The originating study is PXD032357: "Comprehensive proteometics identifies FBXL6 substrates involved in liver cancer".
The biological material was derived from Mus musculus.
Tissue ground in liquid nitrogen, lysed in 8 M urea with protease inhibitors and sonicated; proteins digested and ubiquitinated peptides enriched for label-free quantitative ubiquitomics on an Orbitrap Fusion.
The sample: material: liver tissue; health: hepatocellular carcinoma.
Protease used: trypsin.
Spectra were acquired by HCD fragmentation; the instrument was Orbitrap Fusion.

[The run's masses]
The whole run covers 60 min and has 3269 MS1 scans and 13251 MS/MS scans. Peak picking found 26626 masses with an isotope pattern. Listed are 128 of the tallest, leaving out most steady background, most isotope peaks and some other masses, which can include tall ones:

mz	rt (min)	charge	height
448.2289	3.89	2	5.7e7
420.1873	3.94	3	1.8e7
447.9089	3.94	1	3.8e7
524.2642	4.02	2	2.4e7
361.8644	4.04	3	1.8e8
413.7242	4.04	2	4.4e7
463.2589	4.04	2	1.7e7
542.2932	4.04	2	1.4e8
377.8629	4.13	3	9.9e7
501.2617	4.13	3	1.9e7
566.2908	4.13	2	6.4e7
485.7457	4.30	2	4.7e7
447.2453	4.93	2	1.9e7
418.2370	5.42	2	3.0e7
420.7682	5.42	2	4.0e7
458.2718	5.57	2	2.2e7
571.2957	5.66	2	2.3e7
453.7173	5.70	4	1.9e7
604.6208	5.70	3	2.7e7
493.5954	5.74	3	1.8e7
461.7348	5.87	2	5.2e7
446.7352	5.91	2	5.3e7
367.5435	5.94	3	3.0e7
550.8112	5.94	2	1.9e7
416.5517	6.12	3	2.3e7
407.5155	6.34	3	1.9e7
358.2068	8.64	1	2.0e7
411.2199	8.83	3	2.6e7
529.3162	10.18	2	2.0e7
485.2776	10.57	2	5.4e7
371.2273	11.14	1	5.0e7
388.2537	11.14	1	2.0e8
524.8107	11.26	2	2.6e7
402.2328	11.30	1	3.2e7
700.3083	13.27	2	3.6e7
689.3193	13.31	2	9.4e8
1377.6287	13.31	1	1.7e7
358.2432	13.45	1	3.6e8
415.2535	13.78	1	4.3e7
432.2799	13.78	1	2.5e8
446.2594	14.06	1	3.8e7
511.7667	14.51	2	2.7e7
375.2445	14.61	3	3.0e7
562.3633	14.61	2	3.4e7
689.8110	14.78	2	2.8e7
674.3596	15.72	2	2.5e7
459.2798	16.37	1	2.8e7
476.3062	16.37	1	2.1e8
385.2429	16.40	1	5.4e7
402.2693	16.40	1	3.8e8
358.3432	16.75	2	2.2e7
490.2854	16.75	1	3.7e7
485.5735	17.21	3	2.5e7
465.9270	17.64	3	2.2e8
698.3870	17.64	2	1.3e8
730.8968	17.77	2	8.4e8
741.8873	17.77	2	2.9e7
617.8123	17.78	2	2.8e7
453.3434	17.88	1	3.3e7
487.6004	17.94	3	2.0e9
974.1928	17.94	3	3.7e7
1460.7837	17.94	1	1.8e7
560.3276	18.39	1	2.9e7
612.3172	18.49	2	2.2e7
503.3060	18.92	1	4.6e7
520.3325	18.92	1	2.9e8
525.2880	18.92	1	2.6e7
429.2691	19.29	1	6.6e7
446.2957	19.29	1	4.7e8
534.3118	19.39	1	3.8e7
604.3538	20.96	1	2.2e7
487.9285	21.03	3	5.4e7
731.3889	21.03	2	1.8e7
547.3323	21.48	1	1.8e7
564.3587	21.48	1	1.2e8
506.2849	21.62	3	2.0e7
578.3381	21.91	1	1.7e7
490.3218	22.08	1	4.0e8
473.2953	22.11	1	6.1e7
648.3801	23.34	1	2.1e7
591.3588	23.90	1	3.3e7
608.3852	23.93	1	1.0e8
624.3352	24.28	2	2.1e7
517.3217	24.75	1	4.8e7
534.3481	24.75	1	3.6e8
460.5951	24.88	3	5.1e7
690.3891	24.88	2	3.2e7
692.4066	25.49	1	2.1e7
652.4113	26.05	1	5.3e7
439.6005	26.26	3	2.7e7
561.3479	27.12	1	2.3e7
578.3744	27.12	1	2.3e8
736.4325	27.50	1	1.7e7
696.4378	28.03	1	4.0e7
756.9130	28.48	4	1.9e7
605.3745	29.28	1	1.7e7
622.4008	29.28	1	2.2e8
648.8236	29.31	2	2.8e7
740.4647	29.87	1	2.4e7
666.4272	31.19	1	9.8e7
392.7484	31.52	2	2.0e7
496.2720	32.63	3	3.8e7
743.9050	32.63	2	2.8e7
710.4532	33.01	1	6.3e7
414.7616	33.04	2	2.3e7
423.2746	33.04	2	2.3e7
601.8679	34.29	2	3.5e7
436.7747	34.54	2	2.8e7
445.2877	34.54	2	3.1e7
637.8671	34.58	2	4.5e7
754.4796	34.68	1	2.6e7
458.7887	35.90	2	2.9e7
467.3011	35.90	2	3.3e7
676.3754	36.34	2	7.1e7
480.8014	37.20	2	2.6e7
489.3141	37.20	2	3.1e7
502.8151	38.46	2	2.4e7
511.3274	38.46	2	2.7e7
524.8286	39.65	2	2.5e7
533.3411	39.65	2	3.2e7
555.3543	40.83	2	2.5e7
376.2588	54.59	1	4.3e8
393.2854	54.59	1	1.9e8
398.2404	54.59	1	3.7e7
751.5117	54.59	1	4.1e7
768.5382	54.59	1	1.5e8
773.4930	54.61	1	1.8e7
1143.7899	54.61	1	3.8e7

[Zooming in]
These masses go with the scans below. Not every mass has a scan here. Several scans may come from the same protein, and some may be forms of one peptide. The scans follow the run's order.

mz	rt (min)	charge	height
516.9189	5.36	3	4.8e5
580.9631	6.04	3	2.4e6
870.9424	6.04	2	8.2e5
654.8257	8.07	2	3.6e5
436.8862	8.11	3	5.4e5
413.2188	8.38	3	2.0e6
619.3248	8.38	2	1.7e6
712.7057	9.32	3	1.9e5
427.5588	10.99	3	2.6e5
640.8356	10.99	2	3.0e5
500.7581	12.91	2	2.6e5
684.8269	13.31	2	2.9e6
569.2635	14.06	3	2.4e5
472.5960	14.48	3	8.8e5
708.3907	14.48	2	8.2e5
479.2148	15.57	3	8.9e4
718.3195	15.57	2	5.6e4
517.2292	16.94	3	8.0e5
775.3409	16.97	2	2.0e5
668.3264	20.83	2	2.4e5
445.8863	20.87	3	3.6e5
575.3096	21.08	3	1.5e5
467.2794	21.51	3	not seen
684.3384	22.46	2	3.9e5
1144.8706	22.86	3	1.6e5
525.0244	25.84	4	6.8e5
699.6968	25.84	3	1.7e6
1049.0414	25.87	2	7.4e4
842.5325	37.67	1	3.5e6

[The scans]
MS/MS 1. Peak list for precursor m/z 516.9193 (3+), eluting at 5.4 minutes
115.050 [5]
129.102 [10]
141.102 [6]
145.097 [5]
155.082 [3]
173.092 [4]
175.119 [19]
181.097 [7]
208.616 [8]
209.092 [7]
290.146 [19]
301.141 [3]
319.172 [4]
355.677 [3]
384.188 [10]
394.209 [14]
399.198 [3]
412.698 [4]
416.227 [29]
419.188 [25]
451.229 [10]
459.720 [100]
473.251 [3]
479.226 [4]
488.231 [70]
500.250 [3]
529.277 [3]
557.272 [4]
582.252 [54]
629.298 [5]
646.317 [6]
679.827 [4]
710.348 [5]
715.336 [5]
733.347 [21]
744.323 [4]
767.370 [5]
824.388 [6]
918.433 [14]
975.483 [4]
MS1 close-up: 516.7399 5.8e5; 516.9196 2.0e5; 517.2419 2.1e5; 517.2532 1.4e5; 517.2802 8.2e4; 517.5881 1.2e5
Leading candidate: ATQC(cam)LK(gg)SETPGSR
Conf.: secure, 99%
Labelled peaks:
  145.097 a2
  155.082 b2-H2O
  173.092 b2
  175.119 y1
  208.616 y4++
  319.172 y3
  399.198 y4-NH3
  416.227 y4
  500.250 y5-NH3
  646.317 y6
  679.827 y11-H2O++
  715.336 y7-H2O
  733.347 y7
  975.483 y8

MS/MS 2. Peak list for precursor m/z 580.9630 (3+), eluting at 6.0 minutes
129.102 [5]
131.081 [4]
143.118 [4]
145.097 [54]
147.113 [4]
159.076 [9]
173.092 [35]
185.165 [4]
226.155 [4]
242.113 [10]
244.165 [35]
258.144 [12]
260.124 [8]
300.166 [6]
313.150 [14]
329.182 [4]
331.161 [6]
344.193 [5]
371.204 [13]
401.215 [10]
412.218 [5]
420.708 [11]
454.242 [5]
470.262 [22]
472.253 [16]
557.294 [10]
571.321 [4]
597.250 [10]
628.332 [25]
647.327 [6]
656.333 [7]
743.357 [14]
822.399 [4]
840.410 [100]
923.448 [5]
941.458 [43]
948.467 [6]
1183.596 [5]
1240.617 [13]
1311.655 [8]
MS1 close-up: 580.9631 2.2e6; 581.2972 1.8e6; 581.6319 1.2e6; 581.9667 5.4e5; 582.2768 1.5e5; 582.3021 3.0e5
Leading candidate: TASAVAGK(gg)TPDASPEPK
Conf.: secure, 99%
Labelled peaks:
  129.102 y1-H2O
  131.081 int(AS-CO)
  145.097 a2
  147.113 y1
  159.076 int(AS)
  173.092 b2
  226.155 y2-H2O
  242.113 b3-H2O
  244.165 y2
  258.144 int(SAV)
  260.124 b3
  300.166 int(GK(gg))
  313.150 b4-H2O
  329.182 int(ASAV)
  331.161 b4
  344.193 int(K(gg)T)
  371.204 int(AGK(gg))
  401.215 int(GK(gg)T)
  412.218 b5-H2O
  420.708 y8++
  470.262 y4
  472.253 int(AGK(gg)T)
  557.294 y5
  597.250 int(PDASPE)
  628.332 y6
  647.327 y12-H2O++
  656.333 y12++
  743.357 y7
  822.399 y8-H2O
  840.410 y8
  923.448 y9-H2O
  941.458 y9
  1183.596 y10
  1240.617 y11
  1311.655 y12

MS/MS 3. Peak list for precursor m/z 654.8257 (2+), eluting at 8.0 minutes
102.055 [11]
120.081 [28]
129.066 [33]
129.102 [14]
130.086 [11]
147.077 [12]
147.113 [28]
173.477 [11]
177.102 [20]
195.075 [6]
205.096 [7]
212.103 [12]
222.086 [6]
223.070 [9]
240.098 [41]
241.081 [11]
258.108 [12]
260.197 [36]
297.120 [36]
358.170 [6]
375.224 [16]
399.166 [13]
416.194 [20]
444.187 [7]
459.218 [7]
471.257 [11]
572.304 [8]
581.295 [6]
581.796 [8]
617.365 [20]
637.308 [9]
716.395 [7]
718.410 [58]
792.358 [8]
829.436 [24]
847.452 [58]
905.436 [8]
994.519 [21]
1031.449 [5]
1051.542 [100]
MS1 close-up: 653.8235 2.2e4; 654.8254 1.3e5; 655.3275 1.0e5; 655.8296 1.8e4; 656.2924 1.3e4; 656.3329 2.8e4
Leading candidate: EQGFETK(gg)DIK
Conf.: secure, 99%
Labelled peaks:
  102.055 a1
  120.081 immonium F
  129.102 y1-H2O
  130.086 y1-NH3
  147.113 y1
  177.102 int(GF-CO)
  205.096 int(GF)
  240.098 b2-H2O
  241.081 b2-NH3
  258.108 b2
  260.197 y2
  297.120 b3-H2O
  358.170 int(K(gg)D)
  375.224 y3
  444.187 b4-H2O
  459.218 int(TK(gg)D)
  471.257 int(K(gg)DI)
  572.304 int(TK(gg)DI)
  581.295 y9-H2O++
  581.796 y9-NH3++
  617.365 y4
  718.410 y5
  829.436 y6-H2O
  847.452 y6
  994.519 y7
  1031.449 b8-H2O
  1051.542 y8

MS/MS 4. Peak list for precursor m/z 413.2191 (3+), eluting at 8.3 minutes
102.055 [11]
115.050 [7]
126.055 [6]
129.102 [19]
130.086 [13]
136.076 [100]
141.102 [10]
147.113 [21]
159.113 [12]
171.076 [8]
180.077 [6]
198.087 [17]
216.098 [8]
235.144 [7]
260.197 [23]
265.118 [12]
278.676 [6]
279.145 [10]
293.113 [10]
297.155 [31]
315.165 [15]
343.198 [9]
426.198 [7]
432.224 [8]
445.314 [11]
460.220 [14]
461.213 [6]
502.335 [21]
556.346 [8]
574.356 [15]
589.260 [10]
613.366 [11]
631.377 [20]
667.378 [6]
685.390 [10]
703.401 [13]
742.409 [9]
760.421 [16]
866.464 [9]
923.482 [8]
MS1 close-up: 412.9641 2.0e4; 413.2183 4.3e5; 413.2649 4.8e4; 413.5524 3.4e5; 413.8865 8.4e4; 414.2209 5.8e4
Leading candidate: QSVYEEK(gg)LK
Conf.: secure, 99%
Labelled peaks:
  102.055 immonium E
  129.102 y1-H2O
  130.086 y1-NH3
  136.076 immonium Y
  147.113 y1
  198.087 b2-H2O
  216.098 b2
  260.197 y2
  265.118 int(YE-CO)
  293.113 int(YE)
  297.155 b3-H2O
  315.165 b3
  460.220 b4-H2O
  502.335 y3
  589.260 b5-H2O
  613.366 y4-H2O
  631.377 y4
  742.409 y5-H2O
  760.421 y5
  923.482 y6

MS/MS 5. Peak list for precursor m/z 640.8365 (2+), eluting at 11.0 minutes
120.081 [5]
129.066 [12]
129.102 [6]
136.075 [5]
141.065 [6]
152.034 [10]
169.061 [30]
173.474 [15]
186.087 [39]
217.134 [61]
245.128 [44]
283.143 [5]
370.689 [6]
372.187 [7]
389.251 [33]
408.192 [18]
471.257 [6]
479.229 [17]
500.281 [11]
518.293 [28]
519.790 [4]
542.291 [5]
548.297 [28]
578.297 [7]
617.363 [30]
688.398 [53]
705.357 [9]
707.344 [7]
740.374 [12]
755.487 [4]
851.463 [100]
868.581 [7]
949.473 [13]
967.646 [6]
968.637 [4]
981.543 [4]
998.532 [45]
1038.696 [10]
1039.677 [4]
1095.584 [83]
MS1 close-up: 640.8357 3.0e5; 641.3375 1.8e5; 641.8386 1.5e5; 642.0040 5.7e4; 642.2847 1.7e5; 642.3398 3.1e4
Leading candidate: GQPFYAVEK(gg)K
Conf.: probable, 95%
Labelled peaks:
  120.081 immonium F
  129.102 y1-H2O
  136.075 immonium Y
  169.061 b2-NH3
  186.087 b2
  217.134 int(PF-CO)
  245.128 int(PF)
  283.143 b3
  372.187 int(EK(gg))
  389.251 y2
  408.192 int(PFY)
  471.257 int(VEK(gg))
  479.229 int(PFYA)
  500.281 y3-H2O
  518.293 y3
  542.291 int(AVEK(gg))
  548.297 y8++
  578.297 int(PFYAV)
  617.363 y4
  688.398 y5
  707.344 int(PFYAVE)
  851.463 y6
  998.532 y7
  1095.584 y8

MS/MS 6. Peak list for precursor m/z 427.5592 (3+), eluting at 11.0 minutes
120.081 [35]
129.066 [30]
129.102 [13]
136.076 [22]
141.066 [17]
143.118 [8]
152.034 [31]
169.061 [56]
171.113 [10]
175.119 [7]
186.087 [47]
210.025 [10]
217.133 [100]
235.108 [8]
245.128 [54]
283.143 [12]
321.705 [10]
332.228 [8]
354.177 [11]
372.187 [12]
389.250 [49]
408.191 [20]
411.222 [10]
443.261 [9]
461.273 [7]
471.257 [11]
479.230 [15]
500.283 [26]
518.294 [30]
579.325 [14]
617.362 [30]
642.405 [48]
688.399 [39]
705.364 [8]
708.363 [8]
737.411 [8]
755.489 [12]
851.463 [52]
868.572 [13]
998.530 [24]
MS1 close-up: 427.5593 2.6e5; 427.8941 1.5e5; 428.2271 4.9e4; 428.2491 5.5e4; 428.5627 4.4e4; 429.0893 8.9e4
The same neutral mass as scan 5, in a different charge state and at about the same time. The peaks in common include scan 5's b2, b3, y2, y3, y4, y5, y6 and y7.
Leading candidate: GQPFYAVEK(gg)K
Conf.: secure, 99%
Labelled peaks:
  120.081 immonium F
  129.102 y1-H2O
  136.076 immonium Y
  143.118 int(AV-CO)
  169.061 b2-NH3
  171.113 int(AV)
  186.087 b2
  217.133 int(PF-CO)
  235.108 int(YA)
  245.128 int(PF)
  283.143 b3
  354.177 int(EK(gg)-H2O)
  372.187 int(EK(gg))
  389.250 y2
  408.191 int(PFY)
  471.257 int(VEK(gg))
  479.230 int(PFYA)
  500.283 y3-H2O
  518.294 y3
  617.362 y4
  688.399 y5
  851.463 y6
  998.530 y7

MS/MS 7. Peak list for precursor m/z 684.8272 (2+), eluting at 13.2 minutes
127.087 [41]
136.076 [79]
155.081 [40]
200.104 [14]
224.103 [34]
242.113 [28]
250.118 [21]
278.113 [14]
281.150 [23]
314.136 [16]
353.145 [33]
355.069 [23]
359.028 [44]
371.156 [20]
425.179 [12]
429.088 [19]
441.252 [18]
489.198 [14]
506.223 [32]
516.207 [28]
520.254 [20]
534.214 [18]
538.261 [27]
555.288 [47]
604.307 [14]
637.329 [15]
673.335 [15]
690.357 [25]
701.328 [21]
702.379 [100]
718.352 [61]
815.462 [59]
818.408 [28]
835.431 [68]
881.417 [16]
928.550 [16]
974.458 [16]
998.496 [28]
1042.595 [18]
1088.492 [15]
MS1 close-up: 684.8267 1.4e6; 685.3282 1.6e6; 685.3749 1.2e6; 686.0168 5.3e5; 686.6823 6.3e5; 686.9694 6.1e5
Leading candidate: GPSEYPTK(gg)NYV
Conf.: secure, 99%
Labelled peaks:
  127.087 a2
  136.076 immonium Y
  155.081 b2
  224.103 b3-H2O
  242.113 b3
  250.118 int(NY-CO)
  278.113 int(NY)
  281.150 y2
  314.136 int(PSE)
  353.145 b4-H2O
  371.156 b4
  506.223 a5
  516.207 b5-H2O
  520.254 int(K(gg)NY)
  534.214 b5
  604.307 int(YPTK(gg))
  637.329 y4
  718.352 int(PTK(gg)NY)
  818.408 y6-NH3
  835.431 y6
  974.458 b8
  998.496 y7
  1088.492 b9
Probably co-isolated: GAAQNIIPASTGAAK (2+), giving b3 200.104, b6 555.288, y8 702.379, y9 815.462, y10 928.550, y11 1042.595

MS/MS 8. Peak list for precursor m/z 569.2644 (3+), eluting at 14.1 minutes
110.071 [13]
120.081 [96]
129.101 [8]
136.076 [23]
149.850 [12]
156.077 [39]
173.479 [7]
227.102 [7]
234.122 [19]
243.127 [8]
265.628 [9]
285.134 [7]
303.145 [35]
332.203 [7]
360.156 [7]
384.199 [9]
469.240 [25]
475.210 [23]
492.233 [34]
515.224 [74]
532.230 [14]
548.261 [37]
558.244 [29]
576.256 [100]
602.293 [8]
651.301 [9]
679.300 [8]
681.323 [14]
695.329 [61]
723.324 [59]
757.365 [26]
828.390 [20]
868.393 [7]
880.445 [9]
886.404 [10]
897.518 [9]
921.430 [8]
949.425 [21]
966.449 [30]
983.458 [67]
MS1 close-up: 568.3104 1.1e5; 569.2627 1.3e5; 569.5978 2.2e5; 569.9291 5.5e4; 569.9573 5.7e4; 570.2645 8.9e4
Leading candidate: RTGC(cam)TFPEK(gg)PDFH
Conf.: secure, 99%
Labelled peaks:
  110.071 immonium H
  120.081 immonium F
  156.077 y1
  227.102 int(PE)
  285.134 y2-H2O
  303.145 y2
  360.156 int(PDF)
  469.240 int(PEK(gg))
  475.210 b4
  492.233 y7++
  515.224 y4
  548.261 a5
  558.244 b5-H2O
  576.256 b5
  602.293 int(K(gg)PDF)
  681.323 int(PEK(gg)PD)
  695.329 a6
  723.324 b6
  757.365 y5
  828.390 int(PEK(gg)PDF)
  868.393 y6-H2O
  886.404 y6
  921.430 a8
  949.425 b8
  983.458 y7

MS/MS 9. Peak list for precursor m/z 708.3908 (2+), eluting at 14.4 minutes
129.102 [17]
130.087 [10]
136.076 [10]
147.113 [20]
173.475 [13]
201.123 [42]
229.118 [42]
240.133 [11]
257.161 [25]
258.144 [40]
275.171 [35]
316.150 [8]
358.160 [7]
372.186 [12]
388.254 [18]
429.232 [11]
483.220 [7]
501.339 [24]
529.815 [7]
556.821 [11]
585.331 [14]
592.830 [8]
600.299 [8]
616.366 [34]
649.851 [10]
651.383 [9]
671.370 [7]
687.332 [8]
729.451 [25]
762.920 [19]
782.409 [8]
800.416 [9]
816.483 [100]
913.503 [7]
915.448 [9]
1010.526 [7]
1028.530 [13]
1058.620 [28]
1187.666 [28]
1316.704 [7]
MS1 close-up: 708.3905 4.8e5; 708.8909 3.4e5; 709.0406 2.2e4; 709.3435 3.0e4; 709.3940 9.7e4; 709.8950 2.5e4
Leading candidate: VEEK(gg)SIDLIQK
Conf.: secure, 99%
Labelled peaks:
  129.102 y1-H2O
  130.087 y1-NH3
  147.113 y1
  201.123 a2
  229.118 b2
  257.161 y2-H2O
  258.144 y2-NH3
  275.171 y2
  316.150 int(SID)
  358.160 b3
  372.186 int(EK(gg))
  388.254 y3
  429.232 int(SIDL)
  501.339 y4
  529.815 y8++
  585.331 y9-H2O++
  600.299 b4
  616.366 y5
  649.851 y10-H2O++
  687.332 b5
  729.451 y6
  782.409 b6-H2O
  800.416 b6
  816.483 y7
  915.448 b7
  1028.530 b8
  1058.620 y8
  1187.666 y9
  1316.704 y10

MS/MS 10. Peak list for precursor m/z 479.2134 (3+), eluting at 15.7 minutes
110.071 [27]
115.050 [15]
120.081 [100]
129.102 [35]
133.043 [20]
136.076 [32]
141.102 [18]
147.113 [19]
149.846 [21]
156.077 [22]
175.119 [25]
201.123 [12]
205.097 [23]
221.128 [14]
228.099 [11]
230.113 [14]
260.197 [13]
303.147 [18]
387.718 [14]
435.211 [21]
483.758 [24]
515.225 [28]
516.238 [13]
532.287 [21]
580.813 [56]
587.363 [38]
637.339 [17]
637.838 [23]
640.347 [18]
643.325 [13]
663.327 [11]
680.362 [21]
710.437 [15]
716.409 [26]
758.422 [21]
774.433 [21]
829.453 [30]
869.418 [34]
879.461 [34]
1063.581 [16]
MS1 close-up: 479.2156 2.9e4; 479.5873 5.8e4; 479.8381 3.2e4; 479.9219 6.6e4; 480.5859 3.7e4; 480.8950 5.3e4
Compared with scan 8, the neutral mass is about 270.15 Da lighter. Recurring here: that scan's y1, y2 and y4.
Leading candidate: TGC(cam)TFPEKPDFH
Conf.: probable, 90%
Labelled peaks:
  110.071 immonium H
  120.081 immonium F
  133.043 immonium C(cam)
  156.077 y1
  303.147 y2
  435.211 y7++
  515.225 y4
  643.325 y5
  869.418 y7

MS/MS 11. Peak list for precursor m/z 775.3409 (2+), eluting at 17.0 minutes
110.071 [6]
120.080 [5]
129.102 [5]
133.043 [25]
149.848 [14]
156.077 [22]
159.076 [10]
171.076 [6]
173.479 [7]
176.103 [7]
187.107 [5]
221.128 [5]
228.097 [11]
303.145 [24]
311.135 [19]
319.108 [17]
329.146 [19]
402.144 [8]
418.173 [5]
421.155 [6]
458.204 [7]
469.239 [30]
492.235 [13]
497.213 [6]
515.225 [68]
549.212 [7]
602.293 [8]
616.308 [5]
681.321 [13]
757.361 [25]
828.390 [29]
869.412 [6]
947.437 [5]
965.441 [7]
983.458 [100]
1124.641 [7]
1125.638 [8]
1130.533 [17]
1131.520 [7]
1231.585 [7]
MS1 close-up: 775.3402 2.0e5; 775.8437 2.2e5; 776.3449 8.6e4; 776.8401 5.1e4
Against scan 10, this peptide measures about 114.05 Da heavier. Shared peaks include scan 10's y1, y2 and y4. Shifted by that mass, divided by the ion's charge: scan 10's y5 to 757.361, y7 to 983.458, y7++ to 492.235.
Leading candidate: TGC(cam)TFPEK(gg)PDFH
Conf.: secure, 99%
Labelled peaks:
  110.071 immonium H
  120.080 immonium F
  133.043 immonium C(cam)
  156.077 y1
  159.076 b2
  303.145 y2
  319.108 b3
  402.144 b4-H2O
  418.173 y3
  469.239 int(PEK(gg))
  492.235 y7++
  497.213 y4-H2O
  515.225 y4
  549.212 b5-H2O
  602.293 int(K(gg)PDF)
  616.308 int(FPEK(gg))
  681.321 int(PEK(gg)PD)
  757.361 y5
  828.390 int(PEK(gg)PDF)
  965.441 y7-H2O
  983.458 y7
  1130.533 y8
  1231.585 y9

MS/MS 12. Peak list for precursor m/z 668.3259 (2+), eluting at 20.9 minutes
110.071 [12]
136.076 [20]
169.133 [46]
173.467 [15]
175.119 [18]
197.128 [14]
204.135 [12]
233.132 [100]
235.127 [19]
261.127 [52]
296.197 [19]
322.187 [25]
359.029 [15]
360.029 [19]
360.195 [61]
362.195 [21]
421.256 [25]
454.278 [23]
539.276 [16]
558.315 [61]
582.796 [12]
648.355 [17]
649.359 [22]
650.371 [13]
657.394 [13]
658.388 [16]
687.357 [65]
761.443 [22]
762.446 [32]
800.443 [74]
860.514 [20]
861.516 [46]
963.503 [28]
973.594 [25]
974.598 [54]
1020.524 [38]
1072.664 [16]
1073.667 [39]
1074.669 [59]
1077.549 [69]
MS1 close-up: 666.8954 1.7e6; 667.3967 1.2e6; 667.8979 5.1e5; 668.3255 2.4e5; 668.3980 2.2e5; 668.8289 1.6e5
Leading candidate: GGGSGGYLEHVFR
Conf.: secure, 99%
Labelled peaks:
  110.071 immonium H
  136.076 immonium Y
  175.119 y1
  322.187 y2
  421.256 y3
  539.276 y9++
  558.315 y4
  582.796 y10++
  687.357 y5
  800.443 y6
  963.503 y7
  1020.524 y8
  1077.549 y9

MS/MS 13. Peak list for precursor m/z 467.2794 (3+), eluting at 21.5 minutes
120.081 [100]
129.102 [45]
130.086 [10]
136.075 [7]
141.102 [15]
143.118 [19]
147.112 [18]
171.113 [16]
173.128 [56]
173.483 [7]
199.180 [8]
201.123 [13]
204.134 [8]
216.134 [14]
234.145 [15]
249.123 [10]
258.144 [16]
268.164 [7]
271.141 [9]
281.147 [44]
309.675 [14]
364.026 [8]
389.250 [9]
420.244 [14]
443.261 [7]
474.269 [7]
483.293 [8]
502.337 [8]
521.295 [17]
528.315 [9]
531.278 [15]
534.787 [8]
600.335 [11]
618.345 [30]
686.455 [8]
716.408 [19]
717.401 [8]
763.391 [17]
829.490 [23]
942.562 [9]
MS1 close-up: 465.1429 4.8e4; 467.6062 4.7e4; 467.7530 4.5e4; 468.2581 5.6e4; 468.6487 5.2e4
Leading candidate: no confident match

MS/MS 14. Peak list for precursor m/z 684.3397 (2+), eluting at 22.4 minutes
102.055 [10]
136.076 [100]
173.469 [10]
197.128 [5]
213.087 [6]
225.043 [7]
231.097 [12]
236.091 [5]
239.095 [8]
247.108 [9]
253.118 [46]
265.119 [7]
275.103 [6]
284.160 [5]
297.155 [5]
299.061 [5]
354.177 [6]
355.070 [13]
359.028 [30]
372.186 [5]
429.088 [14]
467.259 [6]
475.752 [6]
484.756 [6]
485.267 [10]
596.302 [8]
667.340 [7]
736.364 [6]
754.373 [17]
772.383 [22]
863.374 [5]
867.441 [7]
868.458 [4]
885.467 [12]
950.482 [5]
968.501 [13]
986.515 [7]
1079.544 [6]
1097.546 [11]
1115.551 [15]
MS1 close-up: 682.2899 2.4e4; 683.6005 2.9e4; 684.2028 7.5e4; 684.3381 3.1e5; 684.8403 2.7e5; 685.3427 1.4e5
Leading candidate: EK(gg)LEASITEYA
Conf.: secure, 99%
Labelled peaks:
  102.055 a1
  136.076 immonium Y
  213.087 int(TE-H2O)
  231.097 int(TE)
  253.118 y2
  354.177 b2-H2O
  372.186 b2
  467.259 b3-H2O
  484.756 b8-H2O++
  485.267 b3
  596.302 y5
  667.340 b5-H2O
  736.364 y7-H2O
  754.373 y7
  772.383 b6
  867.441 b7-H2O
  868.458 b7-NH3
  885.467 b7
  968.501 b8-H2O
  986.515 b8
  1097.546 b9-H2O
  1115.551 b9

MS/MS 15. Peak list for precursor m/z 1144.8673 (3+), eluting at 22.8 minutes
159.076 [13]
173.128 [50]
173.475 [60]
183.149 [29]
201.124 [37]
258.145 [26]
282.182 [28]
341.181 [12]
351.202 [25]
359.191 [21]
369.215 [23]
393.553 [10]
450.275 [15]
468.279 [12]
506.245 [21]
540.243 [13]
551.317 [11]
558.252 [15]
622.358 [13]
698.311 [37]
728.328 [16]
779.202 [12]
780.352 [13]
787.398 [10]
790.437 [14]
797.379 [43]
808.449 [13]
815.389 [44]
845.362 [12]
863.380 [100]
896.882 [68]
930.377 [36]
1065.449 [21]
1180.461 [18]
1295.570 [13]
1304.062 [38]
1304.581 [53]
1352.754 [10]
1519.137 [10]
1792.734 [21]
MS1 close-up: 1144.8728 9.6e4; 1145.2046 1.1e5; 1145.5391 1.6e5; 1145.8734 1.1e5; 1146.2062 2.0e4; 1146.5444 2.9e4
Leading candidate: TVGTPIASVPGSTNTGTVPGSEK(gg)DSDPMETEEK
Conf.: probable, 90%
Labelled peaks:
  159.076 int(GT)
  173.128 a2
  201.124 b2
  258.145 b3
  282.182 int(PIA)
  341.181 b4-H2O
  359.191 b4
  369.215 int(GTPI)
  468.279 int(PIASV)
  506.245 y4
  551.317 b6-H2O
  558.252 int(PGSTNT)
  622.358 b7-H2O
  808.449 b9-H2O
  845.362 y7-H2O
  863.380 y7
  896.882 y15++
  1065.449 y9
  1180.461 y10
  1295.570 y24-NH3++
  1304.062 y24++
  1792.734 y15

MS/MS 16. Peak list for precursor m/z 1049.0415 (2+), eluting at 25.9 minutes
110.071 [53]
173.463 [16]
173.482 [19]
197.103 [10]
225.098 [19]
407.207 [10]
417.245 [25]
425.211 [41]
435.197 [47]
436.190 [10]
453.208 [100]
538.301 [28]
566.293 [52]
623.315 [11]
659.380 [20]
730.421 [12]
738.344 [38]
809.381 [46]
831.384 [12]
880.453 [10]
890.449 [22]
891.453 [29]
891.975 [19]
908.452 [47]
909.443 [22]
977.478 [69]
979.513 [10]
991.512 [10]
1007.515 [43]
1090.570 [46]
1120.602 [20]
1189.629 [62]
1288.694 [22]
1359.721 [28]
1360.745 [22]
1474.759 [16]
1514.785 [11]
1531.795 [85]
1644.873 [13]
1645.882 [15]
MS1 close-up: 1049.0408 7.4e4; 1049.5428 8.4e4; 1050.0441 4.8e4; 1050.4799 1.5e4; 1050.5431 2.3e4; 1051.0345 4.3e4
Leading candidate: DLSHIGDAVVISC(cam)AK(gg)NGVK
Conf.: secure, 99%
Labelled peaks:
  110.071 immonium H
  197.103 int(SH-CO)
  225.098 int(SH)
  417.245 y4
  425.211 a4
  435.197 b4-H2O
  453.208 b4
  538.301 a5
  566.293 b5
  623.315 b6
  659.380 y5
  730.421 y6
  738.344 b7
  809.381 b8
  880.453 a9
  890.449 y7
  891.453 y16++
  908.452 b9
  977.478 y8
  979.513 a10
  991.512 y18++
  1007.515 b10
  1090.570 y9
  1120.602 b11
  1189.629 y10
  1288.694 y11
  1359.721 y12
  1474.759 y13
  1514.785 y14-NH3
  1531.795 y14
  1644.873 y15
  1645.882 y15 isotope

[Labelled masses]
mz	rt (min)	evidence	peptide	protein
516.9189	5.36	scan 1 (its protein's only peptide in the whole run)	ATQC(cam)LK(gg)SETPGSR	Sec16b (rests on one peptide)
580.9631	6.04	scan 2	TASAVAGK(gg)TPDASPEPK	Psmd1
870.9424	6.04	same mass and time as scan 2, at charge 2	TASAVAGK(gg)TPDASPEPK	Psmd1
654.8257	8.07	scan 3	EQGFETK(gg)DIK	Adk
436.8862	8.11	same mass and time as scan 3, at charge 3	EQGFETK(gg)DIK	Adk
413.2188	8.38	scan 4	QSVYEEK(gg)LK	Eif3a
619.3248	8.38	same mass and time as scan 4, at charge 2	QSVYEEK(gg)LK	Eif3a
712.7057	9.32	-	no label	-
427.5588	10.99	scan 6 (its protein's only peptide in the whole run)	GQPFYAVEK(gg)K	Lpp (rests on one peptide)
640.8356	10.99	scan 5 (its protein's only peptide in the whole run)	GQPFYAVEK(gg)K	Lpp (rests on one peptide)
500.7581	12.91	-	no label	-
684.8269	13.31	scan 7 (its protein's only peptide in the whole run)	GPSEYPTK(gg)NYV	Cldn6 (rests on one peptide)
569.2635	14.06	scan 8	RTGC(cam)TFPEK(gg)PDFH	Adk
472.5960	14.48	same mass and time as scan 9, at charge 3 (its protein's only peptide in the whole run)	VEEK(gg)SIDLIQK	Pcyt1a (rests on one peptide)
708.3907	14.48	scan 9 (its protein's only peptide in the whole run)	VEEK(gg)SIDLIQK	Pcyt1a (rests on one peptide)
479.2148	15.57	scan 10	TGC(cam)TFPEKPDFH	Adk
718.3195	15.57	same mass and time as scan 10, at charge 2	TGC(cam)TFPEKPDFH	Adk
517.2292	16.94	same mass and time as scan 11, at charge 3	TGC(cam)TFPEK(gg)PDFH	Adk
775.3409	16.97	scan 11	TGC(cam)TFPEK(gg)PDFH	Adk
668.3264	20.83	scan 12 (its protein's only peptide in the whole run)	GGGSGGYLEHVFR	Ciao3 (rests on one peptide)
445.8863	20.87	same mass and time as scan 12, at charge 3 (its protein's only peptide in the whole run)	GGGSGGYLEHVFR	Ciao3 (rests on one peptide)
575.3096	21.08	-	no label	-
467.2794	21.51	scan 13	no label	-
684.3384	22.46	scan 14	EK(gg)LEASITEYA	Txn
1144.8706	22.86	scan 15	TVGTPIASVPGSTNTGTVPGSEK(gg)DSDPMETEEK	Psmd1
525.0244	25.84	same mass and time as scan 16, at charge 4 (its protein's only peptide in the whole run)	DLSHIGDAVVISC(cam)AK(gg)NGVK	Pcna (rests on one peptide)
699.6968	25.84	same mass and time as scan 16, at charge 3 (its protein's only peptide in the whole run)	DLSHIGDAVVISC(cam)AK(gg)NGVK	Pcna (rests on one peptide)
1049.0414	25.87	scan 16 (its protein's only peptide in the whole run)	DLSHIGDAVVISC(cam)AK(gg)NGVK	Pcna (rests on one peptide)
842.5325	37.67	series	likely an ethoxylated polymer, in a series 44.026 Da apart in neutral mass	-

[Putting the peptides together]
- Scans 2 and 15: 2 peptides of 26S proteasome non-ATPase regulatory subunit 1 (Psmd1, Q3TXS7). These scans cover residues 270-319 of its 953 residues.
- Scans 3, 8, 10 and 11: 3 peptides of Adenosine kinase (Adk, P55264). These scans cover residues 249-258 and 349-361 of its 361 residues.